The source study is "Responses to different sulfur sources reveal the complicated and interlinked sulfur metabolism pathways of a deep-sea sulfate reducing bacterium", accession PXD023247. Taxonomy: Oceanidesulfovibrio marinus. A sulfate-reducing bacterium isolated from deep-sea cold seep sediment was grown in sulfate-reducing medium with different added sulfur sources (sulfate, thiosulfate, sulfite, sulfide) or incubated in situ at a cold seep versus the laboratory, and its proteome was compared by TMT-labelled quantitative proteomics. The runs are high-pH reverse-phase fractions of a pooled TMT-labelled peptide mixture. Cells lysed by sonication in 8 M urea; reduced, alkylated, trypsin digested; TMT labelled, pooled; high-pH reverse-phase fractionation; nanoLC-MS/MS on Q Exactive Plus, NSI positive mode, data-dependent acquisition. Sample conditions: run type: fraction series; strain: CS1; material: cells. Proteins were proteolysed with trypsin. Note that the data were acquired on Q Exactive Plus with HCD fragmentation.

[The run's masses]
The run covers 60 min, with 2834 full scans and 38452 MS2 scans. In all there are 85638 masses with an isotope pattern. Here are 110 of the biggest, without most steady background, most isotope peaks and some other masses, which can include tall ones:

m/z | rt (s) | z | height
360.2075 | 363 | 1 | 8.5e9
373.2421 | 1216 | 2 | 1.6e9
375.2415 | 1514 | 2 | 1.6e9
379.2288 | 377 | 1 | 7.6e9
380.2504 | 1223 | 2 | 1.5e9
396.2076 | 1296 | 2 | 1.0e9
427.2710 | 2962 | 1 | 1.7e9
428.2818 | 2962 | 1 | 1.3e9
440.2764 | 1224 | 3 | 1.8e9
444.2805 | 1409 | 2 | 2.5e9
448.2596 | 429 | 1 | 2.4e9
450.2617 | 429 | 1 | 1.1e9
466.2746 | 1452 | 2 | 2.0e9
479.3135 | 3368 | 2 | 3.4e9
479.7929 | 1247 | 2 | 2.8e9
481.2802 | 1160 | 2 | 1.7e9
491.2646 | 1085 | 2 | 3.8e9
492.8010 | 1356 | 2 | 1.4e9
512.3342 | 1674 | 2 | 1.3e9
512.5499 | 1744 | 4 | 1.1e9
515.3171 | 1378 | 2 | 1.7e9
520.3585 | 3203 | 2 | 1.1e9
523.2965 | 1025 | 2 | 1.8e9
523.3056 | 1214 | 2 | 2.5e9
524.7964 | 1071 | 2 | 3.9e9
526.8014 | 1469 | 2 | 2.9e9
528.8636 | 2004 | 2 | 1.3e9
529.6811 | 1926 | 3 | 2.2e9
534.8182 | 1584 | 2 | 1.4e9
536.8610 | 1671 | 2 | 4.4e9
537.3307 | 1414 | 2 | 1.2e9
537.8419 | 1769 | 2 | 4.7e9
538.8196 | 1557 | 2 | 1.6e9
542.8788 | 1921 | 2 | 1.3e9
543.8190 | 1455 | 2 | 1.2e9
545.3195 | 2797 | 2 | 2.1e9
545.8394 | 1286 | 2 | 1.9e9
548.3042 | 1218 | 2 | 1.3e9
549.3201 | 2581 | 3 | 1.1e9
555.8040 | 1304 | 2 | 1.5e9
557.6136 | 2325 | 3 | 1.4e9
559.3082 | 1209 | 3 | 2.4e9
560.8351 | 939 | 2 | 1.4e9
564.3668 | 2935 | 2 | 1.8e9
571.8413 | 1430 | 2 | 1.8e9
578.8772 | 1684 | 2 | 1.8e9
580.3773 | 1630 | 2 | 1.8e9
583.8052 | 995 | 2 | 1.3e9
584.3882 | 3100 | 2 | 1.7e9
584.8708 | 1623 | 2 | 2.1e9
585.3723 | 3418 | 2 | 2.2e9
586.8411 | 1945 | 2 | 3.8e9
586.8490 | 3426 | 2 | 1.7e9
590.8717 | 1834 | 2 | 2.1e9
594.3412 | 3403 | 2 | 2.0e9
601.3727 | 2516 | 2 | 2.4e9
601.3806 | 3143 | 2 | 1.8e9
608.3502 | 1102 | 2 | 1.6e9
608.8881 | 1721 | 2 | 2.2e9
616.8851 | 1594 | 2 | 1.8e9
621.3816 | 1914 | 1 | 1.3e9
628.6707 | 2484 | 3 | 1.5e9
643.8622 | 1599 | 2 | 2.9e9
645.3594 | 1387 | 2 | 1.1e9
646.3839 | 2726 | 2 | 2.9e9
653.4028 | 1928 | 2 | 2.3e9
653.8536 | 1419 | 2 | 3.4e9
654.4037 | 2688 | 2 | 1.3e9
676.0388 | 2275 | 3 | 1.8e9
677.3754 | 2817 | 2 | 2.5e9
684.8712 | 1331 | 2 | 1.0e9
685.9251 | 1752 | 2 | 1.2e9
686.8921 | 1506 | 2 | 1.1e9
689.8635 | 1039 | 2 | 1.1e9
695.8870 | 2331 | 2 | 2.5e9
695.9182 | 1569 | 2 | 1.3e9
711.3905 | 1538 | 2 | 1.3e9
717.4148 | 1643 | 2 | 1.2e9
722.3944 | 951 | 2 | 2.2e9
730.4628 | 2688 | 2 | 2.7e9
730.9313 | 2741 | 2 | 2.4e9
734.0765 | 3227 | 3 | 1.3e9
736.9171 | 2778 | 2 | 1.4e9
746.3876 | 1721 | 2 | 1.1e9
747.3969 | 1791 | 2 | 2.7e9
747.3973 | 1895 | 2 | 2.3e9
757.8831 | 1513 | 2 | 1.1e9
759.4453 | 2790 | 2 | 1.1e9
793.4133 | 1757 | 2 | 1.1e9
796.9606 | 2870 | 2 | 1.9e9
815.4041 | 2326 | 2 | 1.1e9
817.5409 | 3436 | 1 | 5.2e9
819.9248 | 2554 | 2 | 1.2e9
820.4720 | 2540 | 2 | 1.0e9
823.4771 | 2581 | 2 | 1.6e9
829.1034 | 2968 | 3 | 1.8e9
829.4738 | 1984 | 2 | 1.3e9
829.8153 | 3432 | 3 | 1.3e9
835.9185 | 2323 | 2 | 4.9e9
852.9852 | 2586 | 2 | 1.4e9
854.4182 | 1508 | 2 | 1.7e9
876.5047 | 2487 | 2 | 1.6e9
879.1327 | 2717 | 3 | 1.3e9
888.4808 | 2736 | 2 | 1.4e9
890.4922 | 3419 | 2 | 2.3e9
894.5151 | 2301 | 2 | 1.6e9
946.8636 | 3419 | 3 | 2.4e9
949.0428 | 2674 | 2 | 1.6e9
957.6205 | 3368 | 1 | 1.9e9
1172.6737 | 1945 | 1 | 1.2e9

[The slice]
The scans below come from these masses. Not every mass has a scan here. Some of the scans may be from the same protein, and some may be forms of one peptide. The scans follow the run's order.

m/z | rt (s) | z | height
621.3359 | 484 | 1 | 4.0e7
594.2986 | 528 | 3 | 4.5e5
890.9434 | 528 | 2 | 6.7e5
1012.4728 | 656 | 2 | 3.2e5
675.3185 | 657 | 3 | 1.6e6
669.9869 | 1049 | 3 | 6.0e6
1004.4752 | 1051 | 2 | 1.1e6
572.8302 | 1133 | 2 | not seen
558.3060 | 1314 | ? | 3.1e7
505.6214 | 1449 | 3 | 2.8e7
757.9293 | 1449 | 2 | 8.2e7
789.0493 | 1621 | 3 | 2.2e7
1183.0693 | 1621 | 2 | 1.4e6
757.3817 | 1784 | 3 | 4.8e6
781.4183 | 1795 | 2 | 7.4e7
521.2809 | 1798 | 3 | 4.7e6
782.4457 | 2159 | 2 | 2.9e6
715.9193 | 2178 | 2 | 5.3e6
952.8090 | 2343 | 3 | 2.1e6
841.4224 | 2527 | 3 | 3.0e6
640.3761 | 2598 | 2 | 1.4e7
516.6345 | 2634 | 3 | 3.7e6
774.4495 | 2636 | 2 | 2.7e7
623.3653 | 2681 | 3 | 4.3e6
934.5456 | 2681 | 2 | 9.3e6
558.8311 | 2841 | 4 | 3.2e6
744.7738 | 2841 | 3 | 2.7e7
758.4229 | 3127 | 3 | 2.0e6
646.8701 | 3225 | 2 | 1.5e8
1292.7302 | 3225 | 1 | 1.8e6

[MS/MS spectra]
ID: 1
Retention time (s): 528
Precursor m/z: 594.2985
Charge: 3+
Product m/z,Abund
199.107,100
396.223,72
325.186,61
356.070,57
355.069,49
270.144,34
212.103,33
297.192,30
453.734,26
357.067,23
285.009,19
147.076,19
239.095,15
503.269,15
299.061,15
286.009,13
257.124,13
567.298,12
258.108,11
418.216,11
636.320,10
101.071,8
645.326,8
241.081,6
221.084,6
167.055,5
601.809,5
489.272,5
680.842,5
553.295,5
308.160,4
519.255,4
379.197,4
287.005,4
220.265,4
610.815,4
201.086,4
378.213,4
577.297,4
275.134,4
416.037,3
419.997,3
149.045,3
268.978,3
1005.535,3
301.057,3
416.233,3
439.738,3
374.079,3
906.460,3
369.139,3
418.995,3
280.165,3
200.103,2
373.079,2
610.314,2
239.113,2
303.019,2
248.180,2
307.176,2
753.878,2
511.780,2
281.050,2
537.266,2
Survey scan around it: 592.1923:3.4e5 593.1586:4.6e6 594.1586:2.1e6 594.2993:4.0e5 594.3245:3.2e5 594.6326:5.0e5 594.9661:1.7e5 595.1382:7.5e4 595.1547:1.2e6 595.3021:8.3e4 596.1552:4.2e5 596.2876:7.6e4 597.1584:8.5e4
Labelled peaks:
147.08: y1 +Q
275.13: y2 +Q
416.23: b2 +(+229.16)-AD
553.30: b3 +H
610.31: b4 +G
418.22: b6^2+ +PQ
906.46: b7 +A
453.73: b7^2+
1005.54: b8 +V
503.27: b8^2+
567.30: b9^2+ +Q
610.82: b10^2+ +S
753.88: b13^2+ +SAQ
257.12: y2-H2O
258.11: y2-NH3
601.81: b10-H2O^2+
645.33: b11-H2O^2+
680.84: b12-H2O^2+
101.07: imm. Q
Likeliest peptide: (+229.16)-ADHGPQAVQSSAQQQ
Assignment confidence: firm
Runners-up: -

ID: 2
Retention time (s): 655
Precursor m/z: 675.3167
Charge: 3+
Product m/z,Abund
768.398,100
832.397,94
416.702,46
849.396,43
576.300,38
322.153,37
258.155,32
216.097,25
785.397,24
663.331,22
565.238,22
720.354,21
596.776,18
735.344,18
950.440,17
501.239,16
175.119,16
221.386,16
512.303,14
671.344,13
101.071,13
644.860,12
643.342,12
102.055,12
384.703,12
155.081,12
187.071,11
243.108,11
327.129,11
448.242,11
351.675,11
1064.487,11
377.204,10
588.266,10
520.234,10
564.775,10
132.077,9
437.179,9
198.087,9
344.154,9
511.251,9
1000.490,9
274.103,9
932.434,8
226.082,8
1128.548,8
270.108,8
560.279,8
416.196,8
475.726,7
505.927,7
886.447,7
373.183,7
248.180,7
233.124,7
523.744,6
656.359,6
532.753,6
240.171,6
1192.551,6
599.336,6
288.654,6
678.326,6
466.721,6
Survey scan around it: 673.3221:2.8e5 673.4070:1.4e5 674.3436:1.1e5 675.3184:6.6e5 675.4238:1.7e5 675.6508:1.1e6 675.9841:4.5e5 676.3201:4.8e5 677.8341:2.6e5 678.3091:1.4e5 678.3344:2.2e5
Labelled peaks:
175.12: y1 +R
322.15: y2 +M(+15.99)
437.18: y3 +D
565.24: y4 +Q
678.33: y5 +I
735.34: y6 +G
832.40: y7 +P
416.70: y7^2+
377.20: b1 +(+229.16)-M(+15.99)
448.24: b2 +A
576.30: b3 +Q
663.33: b4 +S
720.35: b5 +G
849.40: b6 +E
950.44: b7 +T
1064.49: b8 +N
1192.55: b9 +Q
258.16: y2-CH4SO
373.18: y3-CH4SO
501.24: y4-CH4SO
671.34: y6-CH4SO
768.40: y7-CH4SO
384.70: y7-CH4SO^2+
512.30: b3-CH4SO
599.34: b4-CH4SO
656.36: b5-CH4SO
785.40: b6-CH4SO
886.45: b7-CH4SO
932.43: b7-H2O
1000.49: b8-CH4SO
1128.55: b9-CH4SO
155.08: PG internal
187.07: GE internal
198.09: QS-H2O internal
216.10: QS internal
243.11: NQ internal
274.10: SGE internal
344.15: TNQ internal
511.25: PGIQD internal
101.07: imm. Q
102.06: imm. E
Likeliest peptide: (+229.16)-M(+15.99)AQSGETNQPGIQDM(+15.99)R
Assignment confidence: firm
Runners-up: -

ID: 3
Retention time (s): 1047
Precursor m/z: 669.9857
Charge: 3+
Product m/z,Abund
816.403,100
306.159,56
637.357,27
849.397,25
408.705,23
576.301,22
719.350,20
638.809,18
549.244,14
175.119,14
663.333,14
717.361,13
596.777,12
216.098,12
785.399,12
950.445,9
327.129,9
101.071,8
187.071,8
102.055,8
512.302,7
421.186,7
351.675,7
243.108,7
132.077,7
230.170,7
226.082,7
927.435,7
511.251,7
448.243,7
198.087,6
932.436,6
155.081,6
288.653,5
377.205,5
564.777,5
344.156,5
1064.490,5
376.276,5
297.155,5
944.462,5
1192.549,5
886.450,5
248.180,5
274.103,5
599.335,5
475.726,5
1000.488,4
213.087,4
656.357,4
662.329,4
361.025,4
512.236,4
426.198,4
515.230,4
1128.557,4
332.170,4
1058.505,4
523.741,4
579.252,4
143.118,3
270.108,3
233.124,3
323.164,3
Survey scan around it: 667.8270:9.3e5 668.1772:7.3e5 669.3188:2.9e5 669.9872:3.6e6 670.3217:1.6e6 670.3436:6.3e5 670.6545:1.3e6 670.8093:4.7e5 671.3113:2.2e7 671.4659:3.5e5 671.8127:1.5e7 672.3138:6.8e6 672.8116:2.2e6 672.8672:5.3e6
Against scan 2, this peptide measures about 15.99 Da lighter. Shared peaks include that scan's b2, b3, b4, b6, b7, b8, b9 and y1. Moved by the same mass: that scan's y2 to 306.16, y3 to 421.19, y4 to 549.24, y5 to 662.33, y6 to 719.35.
Labelled peaks:
175.12: y1 +R
306.16: y2 +M
421.19: y3 +D
549.24: y4 +Q
662.33: y5 +I
719.35: y6 +G
816.40: y7 +P
408.71: y7^2+
944.46: y8 +Q
1058.51: y9 +N
377.21: b1 +(+229.16)-M(+15.99)
448.24: b2 +A
576.30: b3 +Q
663.33: b4 +S
849.40: b6 +GE
950.45: b7 +T
1064.49: b8 +N
1192.55: b9 +Q
927.44: y8-NH3
512.30: b3-CH4SO
599.34: b4-CH4SO
656.36: b5-CH4SO
785.40: b6-CH4SO
886.45: b7-CH4SO
932.44: b7-H2O
1000.49: b8-CH4SO
155.08: PG internal
187.07: GE internal
198.09: QS-H2O internal
216.10: QS internal
243.11: NQ internal
274.10: SGE internal
344.16: TNQ internal
511.25: PGIQD internal
101.07: imm. Q
102.06: imm. E
230.17: cleaved tag
Likeliest peptide: (+229.16)-M(+15.99)AQSGETNQPGIQDMR
Assignment confidence: firm
Runners-up: -

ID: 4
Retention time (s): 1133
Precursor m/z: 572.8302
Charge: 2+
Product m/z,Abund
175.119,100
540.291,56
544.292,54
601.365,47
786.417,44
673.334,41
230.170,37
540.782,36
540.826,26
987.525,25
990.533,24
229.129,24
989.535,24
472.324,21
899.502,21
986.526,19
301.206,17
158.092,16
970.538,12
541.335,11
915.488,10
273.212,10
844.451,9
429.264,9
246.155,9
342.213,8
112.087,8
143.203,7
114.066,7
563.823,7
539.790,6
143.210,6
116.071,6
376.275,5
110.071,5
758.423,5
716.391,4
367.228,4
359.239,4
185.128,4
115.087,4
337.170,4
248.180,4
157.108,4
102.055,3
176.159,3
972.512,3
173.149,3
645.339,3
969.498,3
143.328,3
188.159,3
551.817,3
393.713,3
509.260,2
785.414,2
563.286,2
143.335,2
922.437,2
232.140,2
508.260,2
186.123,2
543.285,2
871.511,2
Labelled peaks:
175.12: y1 +R
246.16: y2 +A
359.24: y3 +I
472.32: y4 +I
601.37: y5 +E
716.39: y6 +D
844.45: y7 +Q
301.21: b1 +(+229.16)-A
429.26: b2 +Q
544.29: b3 +D
673.33: b4 +E
786.42: b5 +I
899.50: b6 +I
970.54: b7 +A
157.11: y1-H2O
158.09: y1-NH3
229.13: y2-NH3
342.21: y3-NH3
273.21: a1
645.34: a4
758.42: a5
871.51: a6
563.82: parent-H2O^2+
185.13: IA internal
102.06: imm. E
112.09: imm. R-NH3
230.17: cleaved tag
Likeliest peptide: (+229.16)-AQDEIIAR
Assignment confidence: firm
Runners-up: -

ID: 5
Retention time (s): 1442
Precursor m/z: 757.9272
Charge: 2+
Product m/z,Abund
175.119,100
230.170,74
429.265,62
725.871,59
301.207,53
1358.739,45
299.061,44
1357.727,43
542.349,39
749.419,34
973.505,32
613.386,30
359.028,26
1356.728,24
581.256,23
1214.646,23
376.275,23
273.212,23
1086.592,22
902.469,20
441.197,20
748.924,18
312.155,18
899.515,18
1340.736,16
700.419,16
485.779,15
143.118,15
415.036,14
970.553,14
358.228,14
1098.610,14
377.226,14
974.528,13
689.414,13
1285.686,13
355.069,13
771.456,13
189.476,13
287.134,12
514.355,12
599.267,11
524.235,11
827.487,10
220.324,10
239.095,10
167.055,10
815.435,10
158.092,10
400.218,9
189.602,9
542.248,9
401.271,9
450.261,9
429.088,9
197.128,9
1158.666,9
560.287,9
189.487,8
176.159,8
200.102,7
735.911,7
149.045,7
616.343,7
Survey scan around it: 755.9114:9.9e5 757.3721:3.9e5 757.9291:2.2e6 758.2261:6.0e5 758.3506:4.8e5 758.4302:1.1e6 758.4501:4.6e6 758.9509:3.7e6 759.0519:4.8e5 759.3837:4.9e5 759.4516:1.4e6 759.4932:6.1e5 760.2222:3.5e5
Labelled peaks:
175.12: y1 +R
616.34: y5
815.44: y7 +AQ
902.47: y8 +S
973.51: y9 +A
1086.59: y10 +L
1214.65: y11 +Q
301.21: b1 +(+229.16)-A
429.27: b2 +Q
542.35: b3 +L
613.39: b4 +A
700.42: b5 +S
771.46: b6 +A
899.52: b7 +Q
970.55: b8 +A
1098.61: b9 +Q
1340.74: b11 +LE
158.09: y1-NH3
287.13: y2-NH3
400.22: y3-NH3
273.21: a1
401.27: a2
514.36: a3
748.92: parent-H2O^2+
749.42: parent-NH3^2+
200.10: AQ internal
230.17: cleaved tag
Likeliest peptide: (+229.16)-AQLASAQAQLER
Assignment confidence: firm
Runners-up: -

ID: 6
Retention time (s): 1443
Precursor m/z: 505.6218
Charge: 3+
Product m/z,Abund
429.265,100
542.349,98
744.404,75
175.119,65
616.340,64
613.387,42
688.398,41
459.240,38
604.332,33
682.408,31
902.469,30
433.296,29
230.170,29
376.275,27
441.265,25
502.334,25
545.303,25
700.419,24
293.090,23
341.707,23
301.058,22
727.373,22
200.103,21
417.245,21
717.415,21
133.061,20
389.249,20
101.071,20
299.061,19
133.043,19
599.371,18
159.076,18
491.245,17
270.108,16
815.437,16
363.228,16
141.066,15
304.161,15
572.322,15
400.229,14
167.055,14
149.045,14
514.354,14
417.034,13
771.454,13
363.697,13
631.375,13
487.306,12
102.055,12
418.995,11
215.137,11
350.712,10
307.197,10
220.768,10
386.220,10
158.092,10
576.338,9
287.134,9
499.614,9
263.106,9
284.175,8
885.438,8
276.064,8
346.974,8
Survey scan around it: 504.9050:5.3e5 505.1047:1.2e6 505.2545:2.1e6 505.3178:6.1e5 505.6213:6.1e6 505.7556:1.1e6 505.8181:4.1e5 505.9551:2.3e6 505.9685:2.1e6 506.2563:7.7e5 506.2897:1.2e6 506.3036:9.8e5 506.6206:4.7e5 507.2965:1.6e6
Same neutral mass as scan 5, at another charge and at about the same time. The peaks in common include that scan's b3, b4, b5, b6, y1, y5, y7 and y8.
Labelled peaks:
175.12: y1 +R
304.16: y2 +E
417.25: y3 +L
545.30: y4 +Q
616.34: y5 +A
744.40: y6 +Q
815.44: y7 +A
902.47: y8 +S
429.27: b2 +(+229.16)-AQ
542.35: b3 +L
613.39: b4 +A
700.42: b5 +S
771.45: b6 +A
158.09: y1-NH3
287.13: y2-NH3
727.37: y6-NH3
363.70: y6-H2O^2+
885.44: y8-NH3
682.41: b5-H2O
514.35: a3
499.61: parent-H2O^3+
141.07: AS-H2O internal
159.08: AS internal
200.10: AQ internal
101.07: imm. Q
102.06: imm. E
230.17: cleaved tag
Likeliest peptide: (+229.16)-AQLASAQAQLER
Assignment confidence: firm
Runners-up: -

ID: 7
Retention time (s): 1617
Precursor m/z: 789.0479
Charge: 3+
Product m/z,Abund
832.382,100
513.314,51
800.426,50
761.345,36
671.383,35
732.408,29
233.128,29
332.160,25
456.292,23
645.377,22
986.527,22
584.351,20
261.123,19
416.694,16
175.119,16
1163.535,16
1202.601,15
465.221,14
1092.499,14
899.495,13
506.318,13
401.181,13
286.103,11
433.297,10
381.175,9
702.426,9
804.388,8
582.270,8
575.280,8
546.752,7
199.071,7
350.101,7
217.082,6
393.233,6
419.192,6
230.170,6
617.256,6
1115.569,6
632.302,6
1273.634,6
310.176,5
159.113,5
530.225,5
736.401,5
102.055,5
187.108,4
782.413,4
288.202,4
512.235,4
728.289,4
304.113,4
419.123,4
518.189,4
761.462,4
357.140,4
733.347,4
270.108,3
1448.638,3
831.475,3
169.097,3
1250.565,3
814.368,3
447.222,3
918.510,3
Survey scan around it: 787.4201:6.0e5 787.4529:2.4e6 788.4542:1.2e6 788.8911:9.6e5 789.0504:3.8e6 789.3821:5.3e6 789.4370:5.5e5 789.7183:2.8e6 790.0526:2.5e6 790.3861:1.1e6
Labelled peaks:
175.12: y1 +R
288.20: y2 +L
456.29: y4 +PA
513.31: y5 +G
584.35: y6 +A
671.38: y7 +S
800.43: y8 +E
899.50: y9 +V
986.53: y10 +S
1115.57: y11 +E
1202.60: y12 +S
1273.63: y13 +A
447.22: b2 +(+229.16)-GC(+57.02)
575.28: b3 +Q
632.30: b4 +G
761.35: b5 +E
832.38: b6 +A
1092.50: b8 +PY
1163.54: b9 +A
1250.57: b10 +S
782.41: y8-H2O
814.37: b6-H2O
1448.64: b12-H2O
733.35: a5
804.39: a6
159.11: SV-CO internal
169.10: AP internal
187.11: SV internal
199.07: SE-H2O internal
217.08: SE internal
233.13: PY-CO internal
261.12: PY internal
286.10: SES-H2O internal
304.11: SES internal
332.16: APY internal
419.19: PYAS internal
102.06: imm. E
230.17: cleaved tag
Likeliest peptide: (+229.16)-GC(+57.02)QGEAPYASESVESAGPALR
Assignment confidence: firm
Runners-up: -

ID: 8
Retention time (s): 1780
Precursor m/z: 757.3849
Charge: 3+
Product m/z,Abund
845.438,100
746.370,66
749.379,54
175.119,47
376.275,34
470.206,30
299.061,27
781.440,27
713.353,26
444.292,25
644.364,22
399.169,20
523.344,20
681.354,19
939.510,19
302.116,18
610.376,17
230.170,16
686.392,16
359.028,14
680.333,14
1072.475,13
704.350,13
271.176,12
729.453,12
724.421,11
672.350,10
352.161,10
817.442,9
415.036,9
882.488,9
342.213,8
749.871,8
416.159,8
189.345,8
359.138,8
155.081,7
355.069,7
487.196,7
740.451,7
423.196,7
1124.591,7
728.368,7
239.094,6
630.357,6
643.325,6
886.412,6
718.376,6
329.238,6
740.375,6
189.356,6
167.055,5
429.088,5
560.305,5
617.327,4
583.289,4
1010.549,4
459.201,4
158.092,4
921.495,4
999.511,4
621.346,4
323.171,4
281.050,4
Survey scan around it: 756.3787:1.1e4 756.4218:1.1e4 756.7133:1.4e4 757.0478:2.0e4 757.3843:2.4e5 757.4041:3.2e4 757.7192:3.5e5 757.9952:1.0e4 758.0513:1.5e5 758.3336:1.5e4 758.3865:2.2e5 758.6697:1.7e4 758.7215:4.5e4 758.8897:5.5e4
Labelled peaks:
376.28: y1 +K(+229.16)
523.34: y2 +F
610.38: y3 +S
724.42: y4 +N
781.44: y5 +G
882.49: y6 +T
939.51: y7 +G
1010.55: y8 +A
1124.59: y10 +GG
713.35: y13^2+ +PGM(+15.99)
329.24: b1 +(+229.16)-V
560.31: b3 +C(+57.02)A
617.33: b4 +G
746.37: b5 +E
845.44: b6 +V
999.51: b8 +PG
921.50: y7-H2O
681.35: y13-CH4SO^2+
704.35: y13-H2O^2+
718.38: a5
817.44: a6
155.08: PG internal
302.12: PGM(+15.99) internal
359.14: PGM(+15.99)G internal
416.16: PGM(+15.99)GG internal
487.20: PGM(+15.99)GGA internal
230.17: cleaved tag
Likeliest peptide: (+229.16)-VC(+57.02)AGEVPGM(+15.99)GGAGTGNSFK(+229.16)
Assignment confidence: firm
Runners-up: -

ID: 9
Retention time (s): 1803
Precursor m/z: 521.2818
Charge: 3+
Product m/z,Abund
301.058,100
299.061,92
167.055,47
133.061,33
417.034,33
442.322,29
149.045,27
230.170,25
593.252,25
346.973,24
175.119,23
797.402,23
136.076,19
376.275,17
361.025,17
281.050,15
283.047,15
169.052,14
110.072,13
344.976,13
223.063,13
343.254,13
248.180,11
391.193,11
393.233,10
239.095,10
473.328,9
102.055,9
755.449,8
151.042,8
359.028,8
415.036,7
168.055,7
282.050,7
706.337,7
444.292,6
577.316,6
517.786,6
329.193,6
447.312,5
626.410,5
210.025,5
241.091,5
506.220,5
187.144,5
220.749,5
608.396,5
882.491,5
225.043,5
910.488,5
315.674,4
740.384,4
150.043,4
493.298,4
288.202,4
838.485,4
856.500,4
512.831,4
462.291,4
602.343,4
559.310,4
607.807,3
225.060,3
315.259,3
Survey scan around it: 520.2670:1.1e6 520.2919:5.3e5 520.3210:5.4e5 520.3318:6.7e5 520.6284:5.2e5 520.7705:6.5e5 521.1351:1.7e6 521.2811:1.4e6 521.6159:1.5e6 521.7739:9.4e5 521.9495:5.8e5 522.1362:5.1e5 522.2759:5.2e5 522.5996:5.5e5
Labelled peaks:
175.12: y1 +R
391.19: y3 +TD
506.22: y4 +D
593.25: y5 +S
706.34: y6 +L
343.25: b1 +(+229.16)-I
442.32: b2 +V
626.41: b4 +PS
755.45: b5 +E
856.50: b6 +T
608.40: b4-H2O
838.49: b6-H2O
315.26: a1
102.06: imm. E
230.17: cleaved tag
Likeliest peptide: (+229.16)-IVPSETLSDTDR
Assignment confidence: firm
Runners-up: -

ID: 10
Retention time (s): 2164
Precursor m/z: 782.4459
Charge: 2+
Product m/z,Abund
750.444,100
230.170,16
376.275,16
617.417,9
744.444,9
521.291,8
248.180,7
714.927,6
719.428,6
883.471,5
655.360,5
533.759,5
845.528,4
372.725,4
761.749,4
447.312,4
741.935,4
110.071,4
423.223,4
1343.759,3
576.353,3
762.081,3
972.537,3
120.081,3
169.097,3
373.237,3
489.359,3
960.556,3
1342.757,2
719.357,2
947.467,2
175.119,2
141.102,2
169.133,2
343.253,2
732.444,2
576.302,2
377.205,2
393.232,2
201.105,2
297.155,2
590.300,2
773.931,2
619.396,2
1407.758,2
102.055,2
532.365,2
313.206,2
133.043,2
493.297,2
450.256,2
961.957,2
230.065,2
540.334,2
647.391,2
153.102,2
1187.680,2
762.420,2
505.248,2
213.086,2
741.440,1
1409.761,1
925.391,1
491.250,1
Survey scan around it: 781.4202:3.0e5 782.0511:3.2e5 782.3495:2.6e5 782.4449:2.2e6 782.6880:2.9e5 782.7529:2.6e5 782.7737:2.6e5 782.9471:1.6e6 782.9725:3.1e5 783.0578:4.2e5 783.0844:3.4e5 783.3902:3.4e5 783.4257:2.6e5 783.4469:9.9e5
Labelled peaks:
376.28: y1 +K(+229.16)
489.36: y2 +L
617.42: y3 +Q
732.44: y4 +D
845.53: y5 +I
960.56: y6 +D
1187.68: y8 +NI
377.21: b1 +(+229.16)-M(+15.99)
491.25: b2 +N
719.36: b4 +ID
947.47: b6 +ID
540.33: b3-CH4SO
655.36: b4-CH4SO
883.47: b6-CH4SO
750.44: parent-CH4SO^2+
773.93: parent-NH3^2+
230.17: cleaved tag
Likeliest peptide: (+229.16)-M(+15.99)NIDIDQLK(+229.16)
Assignment confidence: firm
Runners-up: -

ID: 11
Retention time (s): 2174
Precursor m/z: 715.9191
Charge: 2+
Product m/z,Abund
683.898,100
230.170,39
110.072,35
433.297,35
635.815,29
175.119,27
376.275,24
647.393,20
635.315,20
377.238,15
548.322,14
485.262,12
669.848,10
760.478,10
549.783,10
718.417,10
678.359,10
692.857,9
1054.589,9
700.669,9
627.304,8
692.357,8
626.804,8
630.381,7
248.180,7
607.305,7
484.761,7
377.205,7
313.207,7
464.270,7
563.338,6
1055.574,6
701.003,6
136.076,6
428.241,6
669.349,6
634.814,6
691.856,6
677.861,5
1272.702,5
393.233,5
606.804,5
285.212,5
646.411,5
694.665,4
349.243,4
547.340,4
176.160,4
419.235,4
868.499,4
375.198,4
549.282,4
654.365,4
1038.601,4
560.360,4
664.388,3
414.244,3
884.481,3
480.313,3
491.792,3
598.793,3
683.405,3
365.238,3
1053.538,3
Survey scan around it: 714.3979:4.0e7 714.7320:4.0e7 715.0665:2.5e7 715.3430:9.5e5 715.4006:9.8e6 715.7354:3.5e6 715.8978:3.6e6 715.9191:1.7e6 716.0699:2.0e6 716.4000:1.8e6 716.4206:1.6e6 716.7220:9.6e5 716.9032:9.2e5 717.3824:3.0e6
Labelled peaks:
376.28: y1 +K(+229.16)
654.37: y3 +YD
868.50: y5 +TL
1038.60: y7 +AV
393.23: b1 +(+229.16)-Y
464.27: b2 +A
563.34: b3 +V
664.39: b4 +T
365.24: a1
136.08: imm. Y
230.17: cleaved tag
Likeliest peptide: (+229.16)-YAVTLYDK(+229.16)
Assignment confidence: good
Runners-up: -

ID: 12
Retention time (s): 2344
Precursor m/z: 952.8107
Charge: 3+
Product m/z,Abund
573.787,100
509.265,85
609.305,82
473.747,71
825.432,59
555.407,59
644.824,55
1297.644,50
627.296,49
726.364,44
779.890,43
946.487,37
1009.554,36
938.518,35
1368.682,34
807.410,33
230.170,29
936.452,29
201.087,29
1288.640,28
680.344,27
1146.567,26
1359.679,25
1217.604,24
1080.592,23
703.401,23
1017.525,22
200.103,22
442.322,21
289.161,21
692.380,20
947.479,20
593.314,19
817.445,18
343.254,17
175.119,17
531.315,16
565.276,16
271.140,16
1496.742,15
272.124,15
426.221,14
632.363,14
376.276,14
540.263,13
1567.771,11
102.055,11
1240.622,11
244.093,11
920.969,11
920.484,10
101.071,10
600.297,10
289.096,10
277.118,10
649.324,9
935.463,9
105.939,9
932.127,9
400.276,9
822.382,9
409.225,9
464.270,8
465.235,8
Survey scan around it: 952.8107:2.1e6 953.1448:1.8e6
Labelled peaks:
175.12: y1 +R
289.16: y3 +GG
426.22: y4 +H
540.26: y5 +N
627.30: y6 +S
726.36: y7 +V
825.43: y8 +V
938.52: y9 +I
1009.55: y10 +A
1080.59: y11 +A
1240.62: y12 +C(+57.02)
1297.64: y13 +G
649.32: y13^2+
1368.68: y14 +A
1496.74: y15 +Q
1567.77: y16 +A
400.28: b2 +(+229.16)-GI
531.32: b3 +M
632.36: b4 +T
703.40: b5 +A
817.45: b6 +N
946.49: b7 +E
1017.53: b8 +A
1146.57: b9 +E
1217.60: b10 +A
1288.64: b11 +A
1359.68: b12 +A
200.10: AQ internal
201.09: EA internal
244.09: NE internal
271.14: AAQ internal
272.12: AEA internal
289.10: AGC(+57.02) internal
101.07: imm. Q
102.06: imm. E
230.17: cleaved tag
Likeliest peptide: (+229.16)-GIMTANEAEAAAQAGC(+57.02)AAIVVSNHGGR via the M+1 peak
Assignment confidence: firm
Runners-up: -

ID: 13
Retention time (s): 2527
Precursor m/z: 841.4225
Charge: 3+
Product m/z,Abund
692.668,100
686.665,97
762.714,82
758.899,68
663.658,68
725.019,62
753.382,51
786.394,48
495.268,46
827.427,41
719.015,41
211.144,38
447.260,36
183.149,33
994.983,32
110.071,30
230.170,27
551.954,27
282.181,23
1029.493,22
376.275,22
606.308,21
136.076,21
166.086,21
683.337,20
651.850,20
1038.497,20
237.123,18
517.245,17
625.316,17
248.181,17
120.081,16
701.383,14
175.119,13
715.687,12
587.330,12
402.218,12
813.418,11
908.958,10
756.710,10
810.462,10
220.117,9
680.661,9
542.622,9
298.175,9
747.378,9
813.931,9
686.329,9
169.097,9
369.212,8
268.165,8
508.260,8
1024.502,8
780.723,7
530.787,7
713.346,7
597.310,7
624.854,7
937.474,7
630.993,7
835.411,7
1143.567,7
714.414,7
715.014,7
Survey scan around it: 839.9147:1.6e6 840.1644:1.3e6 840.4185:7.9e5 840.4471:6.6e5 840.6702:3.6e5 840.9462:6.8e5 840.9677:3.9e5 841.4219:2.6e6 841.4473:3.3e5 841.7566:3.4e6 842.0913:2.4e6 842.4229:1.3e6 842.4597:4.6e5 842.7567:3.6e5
Labelled peaks:
166.09: y1 +F
237.12: y2 +A
447.26: y4 +PL
402.22: b2 +(+229.16)-GD
517.25: b3 +D
495.27: b5^2+ +K(+229.16)D
530.79: b6^2+ +A
587.33: b7^2+ +I
651.85: b8^2+ +E
701.38: b9^2+ +V
758.90: b10^2+ +D
827.43: b11^2+ +H
908.96: b12^2+ +Y
937.47: b13^2+ +G
994.98: b14^2+ +D
1038.50: b15^2+ +S
1143.57: b17^2+ +PL
1029.49: b15-H2O^2+
835.41: parent-H2O^3+
282.18: PLA internal
298.18: SPL internal
369.21: SPLA internal
110.07: imm. H
120.08: imm. F
136.08: imm. Y
230.17: cleaved tag
Likeliest peptide: (+229.16)-GDDK(+229.16)DAIEVDHYGDSPLAF
Assignment confidence: firm
Runners-up: -

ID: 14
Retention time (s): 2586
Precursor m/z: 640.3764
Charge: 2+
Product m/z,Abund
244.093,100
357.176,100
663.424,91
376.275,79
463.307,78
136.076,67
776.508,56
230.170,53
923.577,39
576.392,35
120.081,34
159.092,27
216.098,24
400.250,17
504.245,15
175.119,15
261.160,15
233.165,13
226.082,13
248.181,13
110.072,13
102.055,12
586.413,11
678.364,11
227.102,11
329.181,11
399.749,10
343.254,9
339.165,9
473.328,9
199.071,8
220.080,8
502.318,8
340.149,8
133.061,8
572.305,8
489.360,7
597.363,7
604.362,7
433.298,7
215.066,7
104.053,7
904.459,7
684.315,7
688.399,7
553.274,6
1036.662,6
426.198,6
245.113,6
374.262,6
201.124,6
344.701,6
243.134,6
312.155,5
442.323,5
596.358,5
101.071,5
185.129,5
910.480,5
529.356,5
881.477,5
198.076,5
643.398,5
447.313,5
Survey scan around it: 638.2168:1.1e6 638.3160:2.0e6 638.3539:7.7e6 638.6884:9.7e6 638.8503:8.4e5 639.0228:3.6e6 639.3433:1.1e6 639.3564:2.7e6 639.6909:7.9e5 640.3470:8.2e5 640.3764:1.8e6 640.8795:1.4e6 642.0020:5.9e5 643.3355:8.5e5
Labelled peaks:
376.28: y1 +K(+229.16)
463.31: y2 +S
576.39: y3 +L
663.42: y4 +S
776.51: y5 +L
923.58: y6 +F
1036.66: y7 +L
244.09: b2 +NE
357.18: b3 +L
504.25: b4 +F
226.08: b2-H2O
339.17: b3-H2O
340.15: b3-NH3
216.10: a2
329.18: a3
201.12: LS internal
233.17: LF-CO internal
243.13: EL internal
261.16: LF internal
102.06: imm. E
120.08: imm. F
230.17: cleaved tag
Likeliest peptide: NELFLSLSK(+229.16)
Assignment confidence: firm
Runners-up: -

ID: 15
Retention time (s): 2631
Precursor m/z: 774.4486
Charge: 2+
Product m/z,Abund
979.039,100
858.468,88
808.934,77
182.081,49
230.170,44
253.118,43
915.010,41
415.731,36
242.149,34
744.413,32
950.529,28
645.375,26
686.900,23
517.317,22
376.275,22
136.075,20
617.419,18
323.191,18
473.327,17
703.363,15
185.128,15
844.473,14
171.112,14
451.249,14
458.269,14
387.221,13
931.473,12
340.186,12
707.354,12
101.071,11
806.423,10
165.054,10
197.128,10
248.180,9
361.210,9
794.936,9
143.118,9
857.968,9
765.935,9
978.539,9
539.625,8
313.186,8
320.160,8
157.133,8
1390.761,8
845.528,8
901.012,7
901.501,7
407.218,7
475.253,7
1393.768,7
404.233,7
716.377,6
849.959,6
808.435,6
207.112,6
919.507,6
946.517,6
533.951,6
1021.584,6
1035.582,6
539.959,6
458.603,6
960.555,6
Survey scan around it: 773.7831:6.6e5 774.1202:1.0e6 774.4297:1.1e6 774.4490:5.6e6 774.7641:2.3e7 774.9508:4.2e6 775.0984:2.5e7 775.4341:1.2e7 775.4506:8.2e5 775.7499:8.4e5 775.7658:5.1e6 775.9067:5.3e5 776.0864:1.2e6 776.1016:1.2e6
Compared with scan 10, this peptide measures about 15.99 Da lighter. Recurring here: scan 10's y1, y3, y5 and y6. Shifted by that mass: scan 10's b1 to 361.21, b2 to 475.25, b4 to 703.36, b6 to 931.47.
Labelled peaks:
376.28: y1 +K(+229.16)
617.42: y3 +QL
845.53: y5 +ID
960.56: y6 +D
361.21: b1 +(+229.16)-M
475.25: b2 +N
703.36: b4 +ID
931.47: b6 +ID
765.94: parent-NH3^2+
101.07: imm. Q
230.17: cleaved tag
Likeliest peptide: (+229.16)-MNIDIDQLK(+229.16)
Assignment confidence: good
Runners-up: -

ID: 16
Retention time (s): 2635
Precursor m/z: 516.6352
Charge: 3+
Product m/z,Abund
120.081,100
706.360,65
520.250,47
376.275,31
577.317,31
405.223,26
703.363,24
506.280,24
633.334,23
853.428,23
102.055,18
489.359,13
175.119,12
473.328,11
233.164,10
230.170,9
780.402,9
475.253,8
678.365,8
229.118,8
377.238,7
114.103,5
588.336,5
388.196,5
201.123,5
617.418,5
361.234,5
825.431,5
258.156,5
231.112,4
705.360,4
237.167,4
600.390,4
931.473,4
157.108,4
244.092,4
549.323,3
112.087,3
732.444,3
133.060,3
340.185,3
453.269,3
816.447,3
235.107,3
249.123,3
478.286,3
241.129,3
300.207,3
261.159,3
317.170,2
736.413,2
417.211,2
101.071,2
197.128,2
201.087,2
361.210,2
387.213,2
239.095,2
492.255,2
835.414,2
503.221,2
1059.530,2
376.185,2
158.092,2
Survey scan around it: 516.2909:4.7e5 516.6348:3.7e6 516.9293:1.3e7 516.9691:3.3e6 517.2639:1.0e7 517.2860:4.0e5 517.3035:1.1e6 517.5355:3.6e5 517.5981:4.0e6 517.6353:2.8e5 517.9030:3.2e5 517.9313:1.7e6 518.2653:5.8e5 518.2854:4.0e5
Same neutral mass as scan 15, at another charge and at about the same time. Recurring here: that scan's b1, b2, b4, b6, y1 and y3.
Labelled peaks:
376.28: y1 +K(+229.16)
489.36: y2 +L
617.42: y3 +Q
732.44: y4 +D
361.21: b1 +(+229.16)-M
475.25: b2 +N
588.34: b3 +I
703.36: b4 +D
816.45: b5 +I
931.47: b6 +D
1059.53: b7 +Q
600.39: y3-NH3
101.07: imm. Q
230.17: cleaved tag
Likeliest peptide: (+229.16)-MNIDIDQLK(+229.16)
Assignment confidence: firm
Runners-up: -

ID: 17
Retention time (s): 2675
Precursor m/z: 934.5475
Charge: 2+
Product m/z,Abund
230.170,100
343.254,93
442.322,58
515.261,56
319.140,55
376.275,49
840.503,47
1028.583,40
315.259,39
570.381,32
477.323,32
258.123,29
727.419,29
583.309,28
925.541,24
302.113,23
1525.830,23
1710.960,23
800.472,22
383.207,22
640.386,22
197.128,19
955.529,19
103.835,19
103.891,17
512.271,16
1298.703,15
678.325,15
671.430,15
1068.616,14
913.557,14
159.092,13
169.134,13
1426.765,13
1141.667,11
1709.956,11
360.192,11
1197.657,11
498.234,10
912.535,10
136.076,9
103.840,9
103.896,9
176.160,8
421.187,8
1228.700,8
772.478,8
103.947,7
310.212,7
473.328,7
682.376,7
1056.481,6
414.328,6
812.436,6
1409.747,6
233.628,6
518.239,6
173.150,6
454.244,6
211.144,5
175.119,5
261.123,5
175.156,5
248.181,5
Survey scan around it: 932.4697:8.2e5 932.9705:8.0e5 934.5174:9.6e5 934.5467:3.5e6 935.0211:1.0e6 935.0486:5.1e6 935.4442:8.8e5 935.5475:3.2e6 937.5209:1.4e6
Labelled peaks:
376.28: y1 +K(+229.16)
477.32: y2 +T
640.39: y3 +Y
727.42: y4 +S
840.50: y5 +L
955.53: y6 +D
1068.62: y7 +L
1197.66: y8 +E
1298.70: y9 +T
1426.77: y10 +Q
1525.83: y11 +V
343.25: b1 +(+229.16)-I
442.32: b2 +V
570.38: b3 +Q
671.43: b4 +T
800.47: b5 +E
913.56: b6 +L
1028.58: b7 +D
1141.67: b8 +L
1228.70: b9 +S
1409.75: y10-NH3
315.26: a1
414.33: a2
772.48: a5
925.54: parent-H2O^2+
136.08: imm. Y
230.17: cleaved tag
Likeliest peptide: (+229.16)-IVQTELDLSYTK(+229.16)
Assignment confidence: firm
Runners-up: -

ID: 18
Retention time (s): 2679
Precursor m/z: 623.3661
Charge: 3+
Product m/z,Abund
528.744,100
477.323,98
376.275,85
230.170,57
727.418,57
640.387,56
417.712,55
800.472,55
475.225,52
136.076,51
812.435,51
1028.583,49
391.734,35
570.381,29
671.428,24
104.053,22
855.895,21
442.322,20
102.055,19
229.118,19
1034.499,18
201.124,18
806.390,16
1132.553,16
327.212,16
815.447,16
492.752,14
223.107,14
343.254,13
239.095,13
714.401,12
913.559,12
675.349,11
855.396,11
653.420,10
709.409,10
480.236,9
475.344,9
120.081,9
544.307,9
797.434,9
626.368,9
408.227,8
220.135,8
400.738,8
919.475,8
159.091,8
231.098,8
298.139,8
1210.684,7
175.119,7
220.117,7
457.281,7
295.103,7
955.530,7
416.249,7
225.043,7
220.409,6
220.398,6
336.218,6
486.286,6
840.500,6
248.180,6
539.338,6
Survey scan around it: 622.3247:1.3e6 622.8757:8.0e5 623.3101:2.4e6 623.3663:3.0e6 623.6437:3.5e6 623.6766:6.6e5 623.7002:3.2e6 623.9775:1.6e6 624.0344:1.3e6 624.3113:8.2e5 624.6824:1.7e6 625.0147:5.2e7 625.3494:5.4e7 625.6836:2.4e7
The same neutral mass as scan 17, in a different charge state and at about the same time. Recurring here: scan 17's b6, b7, y1, y2, y3, y4, y5 and y6.
Labelled peaks:
376.28: y1 +K(+229.16)
477.32: y2 +T
640.39: y3 +Y
727.42: y4 +S
840.50: y5 +L
955.53: y6 +D
343.25: b1 +(+229.16)-I
442.32: b2 +V
570.38: b3 +Q
671.43: b4 +T
800.47: b5 +E
913.56: b6 +L
1028.58: b7 +D
709.41: y4-H2O
653.42: b4-H2O
1210.68: b9-H2O
201.12: LS internal
229.12: LD internal
231.10: TE internal
102.06: imm. E
136.08: imm. Y
230.17: cleaved tag
Likeliest peptide: (+229.16)-IVQTELDLSYTK(+229.16)
Assignment confidence: firm
Runners-up: -

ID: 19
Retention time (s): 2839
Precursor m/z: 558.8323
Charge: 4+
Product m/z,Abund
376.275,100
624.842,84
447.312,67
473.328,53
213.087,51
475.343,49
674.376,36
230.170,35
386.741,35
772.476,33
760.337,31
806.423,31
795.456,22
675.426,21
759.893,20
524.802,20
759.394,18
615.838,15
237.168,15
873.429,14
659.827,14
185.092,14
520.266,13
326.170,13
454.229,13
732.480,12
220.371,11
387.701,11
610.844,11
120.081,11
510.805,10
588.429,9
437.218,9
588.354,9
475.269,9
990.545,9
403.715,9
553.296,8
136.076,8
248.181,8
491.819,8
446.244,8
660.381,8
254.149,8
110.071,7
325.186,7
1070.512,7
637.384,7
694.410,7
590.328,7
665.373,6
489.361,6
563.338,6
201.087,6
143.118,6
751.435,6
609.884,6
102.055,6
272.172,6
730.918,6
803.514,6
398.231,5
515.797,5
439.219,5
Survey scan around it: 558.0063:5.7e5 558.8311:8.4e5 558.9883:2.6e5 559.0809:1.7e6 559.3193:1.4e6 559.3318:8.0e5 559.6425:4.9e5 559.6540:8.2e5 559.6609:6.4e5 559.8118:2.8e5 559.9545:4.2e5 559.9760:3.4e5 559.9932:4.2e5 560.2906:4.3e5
Labelled peaks:
376.28: y1 +K(+229.16)
447.31: y2 +A
675.43: y4 +DI
772.48: y5 +P
386.74: y5^2+
694.41: b4
795.46: b5 +T
398.23: b5^2+
475.27: b7^2+ +PG
524.80: b8^2+ +V
624.84: b10^2+ +AE
674.38: b11^2+ +V
730.92: b12^2+ +L
515.80: b8-H2O^2+
615.84: b10-H2O^2+
665.37: b11-H2O^2+
185.09: PD-CO internal
201.09: AE internal
213.09: PD internal
254.15: PGV internal
325.19: PGVA internal
326.17: LPD internal
454.23: PGVAE internal
553.30: PGVAEV internal
102.06: imm. E
110.07: imm. H
230.17: cleaved tag
Likeliest peptide: (+229.16)-VLDHTPGVAEVLPDIAK(+229.16)
Assignment confidence: firm
Runners-up: -

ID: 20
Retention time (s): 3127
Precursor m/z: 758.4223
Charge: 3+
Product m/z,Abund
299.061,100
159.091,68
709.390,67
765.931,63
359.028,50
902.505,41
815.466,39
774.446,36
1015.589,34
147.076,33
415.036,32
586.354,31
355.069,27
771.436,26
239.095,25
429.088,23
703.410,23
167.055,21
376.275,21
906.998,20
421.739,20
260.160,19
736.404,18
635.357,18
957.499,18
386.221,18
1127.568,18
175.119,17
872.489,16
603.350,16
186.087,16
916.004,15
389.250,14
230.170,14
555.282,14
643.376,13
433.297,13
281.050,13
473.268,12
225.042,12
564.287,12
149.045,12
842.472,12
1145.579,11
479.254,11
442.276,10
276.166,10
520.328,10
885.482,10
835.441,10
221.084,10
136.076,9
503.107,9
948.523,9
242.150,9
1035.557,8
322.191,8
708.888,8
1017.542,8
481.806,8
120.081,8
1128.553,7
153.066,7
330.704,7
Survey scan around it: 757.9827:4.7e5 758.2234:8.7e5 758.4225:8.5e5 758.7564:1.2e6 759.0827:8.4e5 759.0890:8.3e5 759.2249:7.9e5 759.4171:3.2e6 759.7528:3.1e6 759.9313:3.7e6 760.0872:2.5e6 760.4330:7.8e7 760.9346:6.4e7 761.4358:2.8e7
Labelled peaks:
175.12: y1 +R
276.17: y2 +T
389.25: y3 +L
703.41: y6 +NTV
774.45: y7 +A
902.51: y8 +Q
1015.59: y9 +L
473.27: b2 +(+229.16)-GW
586.35: b3 +L
643.38: b4 +G
771.44: b5 +Q
842.47: b6 +A
957.50: b7 +D
1145.58: b9 +ST
885.48: y8-NH3
835.44: y16-H2O^2+
1127.57: b9-H2O
1128.55: b9-NH3
159.09: imm. W
230.17: cleaved tag
Likeliest peptide: (+229.16)-GWLGQADSTLLQANTVLTR
Assignment confidence: firm
Runners-up: -

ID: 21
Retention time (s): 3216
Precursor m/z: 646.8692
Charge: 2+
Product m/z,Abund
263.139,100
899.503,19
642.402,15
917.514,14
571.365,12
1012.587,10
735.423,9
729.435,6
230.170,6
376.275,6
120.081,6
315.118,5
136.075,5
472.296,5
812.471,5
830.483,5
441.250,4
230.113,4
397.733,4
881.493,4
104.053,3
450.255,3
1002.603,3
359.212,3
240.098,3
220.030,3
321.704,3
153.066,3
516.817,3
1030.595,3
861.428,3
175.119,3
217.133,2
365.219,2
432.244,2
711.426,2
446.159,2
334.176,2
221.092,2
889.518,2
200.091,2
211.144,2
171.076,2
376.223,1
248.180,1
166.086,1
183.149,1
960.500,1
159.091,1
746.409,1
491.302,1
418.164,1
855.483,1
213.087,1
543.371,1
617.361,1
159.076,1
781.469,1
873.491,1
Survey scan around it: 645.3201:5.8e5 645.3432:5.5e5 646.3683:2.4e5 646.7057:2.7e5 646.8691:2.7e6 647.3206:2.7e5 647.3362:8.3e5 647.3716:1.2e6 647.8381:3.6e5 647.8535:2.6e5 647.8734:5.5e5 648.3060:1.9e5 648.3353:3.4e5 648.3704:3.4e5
Labelled peaks:
166.09: y1 +F
263.14: y2 +P
376.22: y3 +L
359.21: b1 +(+229.16)-E
472.30: b2 +L
571.37: b3 +V
642.40: b4 +A
729.44: b5 +S
830.48: b6 +T
917.51: b7 +S
1030.60: b8 +L
711.43: b5-H2O
812.47: b6-H2O
899.50: b7-H2O
1012.59: b8-H2O
543.37: a3
889.52: a7
1002.60: a8
159.08: AS internal
183.15: LP-CO internal
211.14: LP internal
120.08: imm. F
230.17: cleaved tag
Likeliest peptide: (+229.16)-ELVASTSLPF
Assignment confidence: firm
Runners-up: -

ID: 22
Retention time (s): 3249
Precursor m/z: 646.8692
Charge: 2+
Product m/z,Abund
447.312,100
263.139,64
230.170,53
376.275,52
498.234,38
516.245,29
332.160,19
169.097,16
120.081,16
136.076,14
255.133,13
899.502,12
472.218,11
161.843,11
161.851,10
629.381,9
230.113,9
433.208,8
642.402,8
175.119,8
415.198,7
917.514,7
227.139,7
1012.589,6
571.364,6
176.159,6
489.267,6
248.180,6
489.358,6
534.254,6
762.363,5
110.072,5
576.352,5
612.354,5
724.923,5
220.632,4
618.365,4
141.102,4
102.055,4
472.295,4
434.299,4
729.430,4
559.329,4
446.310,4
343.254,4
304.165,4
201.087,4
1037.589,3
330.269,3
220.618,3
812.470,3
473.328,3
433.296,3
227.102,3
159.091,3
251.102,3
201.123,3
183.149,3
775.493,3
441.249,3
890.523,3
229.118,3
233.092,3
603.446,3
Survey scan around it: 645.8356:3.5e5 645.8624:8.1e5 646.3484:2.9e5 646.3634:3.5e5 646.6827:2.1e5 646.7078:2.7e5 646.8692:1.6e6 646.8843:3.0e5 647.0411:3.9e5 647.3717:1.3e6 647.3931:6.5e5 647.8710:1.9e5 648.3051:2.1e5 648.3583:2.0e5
The same precursor as scan 21. The peaks in common include scan 21's b2, b3, b4, b5, b7 and y2.
Labelled peaks:
263.14: y2 +PF
472.30: b2 +(+229.16)-EL
571.36: b3 +V
642.40: b4 +A
729.43: b5 +S
917.51: b7 +TS
812.47: b6-H2O
899.50: b7-H2O
1012.59: b8-H2O
102.06: imm. E
120.08: imm. F
230.17: cleaved tag
Likeliest peptide: (+229.16)-ELVASTSLPF
Assignment confidence: firm
Runners-up: -

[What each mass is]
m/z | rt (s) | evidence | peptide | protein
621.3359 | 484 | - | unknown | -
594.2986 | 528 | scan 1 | (+229.16)-ADHGPQAVQSSAQQQ | Efflux RND transporter periplasmic adaptor subunit (A0A6P1ZH94)
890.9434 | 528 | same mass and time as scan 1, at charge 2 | (+229.16)-ADHGPQAVQSSAQQQ | Efflux RND transporter periplasmic adaptor subunit (A0A6P1ZH94)
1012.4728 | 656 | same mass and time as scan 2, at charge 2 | (+229.16)-M(+15.99)AQSGETNQPGIQDM(+15.99)R | Efflux RND transporter periplasmic adaptor subunit (A0A6P1ZH94)
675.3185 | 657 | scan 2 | (+229.16)-M(+15.99)AQSGETNQPGIQDM(+15.99)R | Efflux RND transporter periplasmic adaptor subunit (A0A6P1ZH94)
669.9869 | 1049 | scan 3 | (+229.16)-M(+15.99)AQSGETNQPGIQDMR | Efflux RND transporter periplasmic adaptor subunit (A0A6P1ZH94)
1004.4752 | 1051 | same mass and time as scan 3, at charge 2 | (+229.16)-M(+15.99)AQSGETNQPGIQDMR | Efflux RND transporter periplasmic adaptor subunit (A0A6P1ZH94)
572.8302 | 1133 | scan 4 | (+229.16)-AQDEIIAR | Alpha-hydroxy-acid oxidizing protein (A0A6P1ZJ81)
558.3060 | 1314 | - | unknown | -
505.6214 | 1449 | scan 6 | (+229.16)-AQLASAQAQLER | Efflux RND transporter periplasmic adaptor subunit (A0A6P1ZH94)
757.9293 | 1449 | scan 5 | (+229.16)-AQLASAQAQLER | Efflux RND transporter periplasmic adaptor subunit (A0A6P1ZH94)
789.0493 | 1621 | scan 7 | (+229.16)-GC(+57.02)QGEAPYASESVESAGPALR | Trehalose-binding protein (A0A6P1ZDQ5)
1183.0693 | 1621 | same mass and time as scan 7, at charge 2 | (+229.16)-GC(+57.02)QGEAPYASESVESAGPALR | Trehalose-binding protein (A0A6P1ZDQ5)
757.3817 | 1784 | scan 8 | (+229.16)-VC(+57.02)AGEVPGM(+15.99)GGAGTGNSFK(+229.16) | Alpha-hydroxy-acid oxidizing protein (A0A6P1ZJ81)
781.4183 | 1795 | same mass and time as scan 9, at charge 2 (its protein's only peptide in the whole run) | (+229.16)-IVPSETLSDTDR | dUTP diphosphatase (A0ABX6NDZ0) (rests on one peptide)
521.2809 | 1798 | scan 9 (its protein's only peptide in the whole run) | (+229.16)-IVPSETLSDTDR | dUTP diphosphatase (A0ABX6NDZ0) (rests on one peptide)
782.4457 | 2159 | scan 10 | (+229.16)-M(+15.99)NIDIDQLK(+229.16) | GAF domain-containing protein (A0ABX6NAY6)
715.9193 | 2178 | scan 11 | (+229.16)-YAVTLYDK(+229.16) | Trehalose-binding protein (A0A6P1ZDQ5)
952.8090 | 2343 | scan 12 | (+229.16)-GIMTANEAEAAAQAGC(+57.02)AAIVVSNHGGR via the M+1 peak | Alpha-hydroxy-acid oxidizing protein (A0A6P1ZJ81)
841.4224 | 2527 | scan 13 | (+229.16)-GDDK(+229.16)DAIEVDHYGDSPLAF | flgL
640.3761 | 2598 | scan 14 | NELFLSLSK(+229.16) | GAF domain-containing protein (A0ABX6NAY6)
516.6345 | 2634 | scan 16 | (+229.16)-MNIDIDQLK(+229.16) | GAF domain-containing protein (A0ABX6NAY6)
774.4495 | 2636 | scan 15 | (+229.16)-MNIDIDQLK(+229.16) | GAF domain-containing protein (A0ABX6NAY6)
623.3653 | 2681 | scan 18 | (+229.16)-IVQTELDLSYTK(+229.16) | Efflux RND transporter periplasmic adaptor subunit (A0A6P1ZH94)
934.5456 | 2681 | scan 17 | (+229.16)-IVQTELDLSYTK(+229.16) | Efflux RND transporter periplasmic adaptor subunit (A0A6P1ZH94)
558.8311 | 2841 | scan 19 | (+229.16)-VLDHTPGVAEVLPDIAK(+229.16) | Alpha-hydroxy-acid oxidizing protein (A0A6P1ZJ81)
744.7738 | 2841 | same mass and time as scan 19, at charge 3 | (+229.16)-VLDHTPGVAEVLPDIAK(+229.16) | Alpha-hydroxy-acid oxidizing protein (A0A6P1ZJ81)
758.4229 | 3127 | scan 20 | (+229.16)-GWLGQADSTLLQANTVLTR | flgL
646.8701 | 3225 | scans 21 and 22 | (+229.16)-ELVASTSLPF | Alpha-hydroxy-acid oxidizing protein (A0A6P1ZJ81)
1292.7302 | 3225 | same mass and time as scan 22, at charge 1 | (+229.16)-ELVASTSLPF | Alpha-hydroxy-acid oxidizing protein (A0A6P1ZJ81)

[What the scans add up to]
- Scans 1, 2, 3, 5, 6, 17 and 18: 4 peptides of Efflux RND transporter periplasmic adaptor subunit (DQK91_11225, A0A6P1ZH94). These scans cover residues 41-55, 129-140, 183-194 and 248-263 of its 412 residues.
- Scans 4, 8, 12, 19, 21 and 22: 5 peptides of Alpha-hydroxy-acid oxidizing protein (DQK91_10470, A0A6P1ZJ81). These scans cover residues 28-46, 152-159, 200-209 and 213-256 of its 337 residues.
- Scans 7 and 11: 2 peptides of Trehalose-binding protein (DQK91_15315, A0A6P1ZDQ5). These scans cover residues 96-103 and 194-214 of its 553 residues.
- Scans 10, 14, 15 and 16: 2 peptides of GAF domain-containing protein (E8L03_01910, A0ABX6NAY6). These scans cover residues 1-9 and 64-72 of its 432 residues.
- Scans 13 and 20: 2 peptides of Flagellar hook-associated protein 3 (flgL, A0ABX6NL50). These scans cover residues 71-89 and 256-274 of its 508 residues.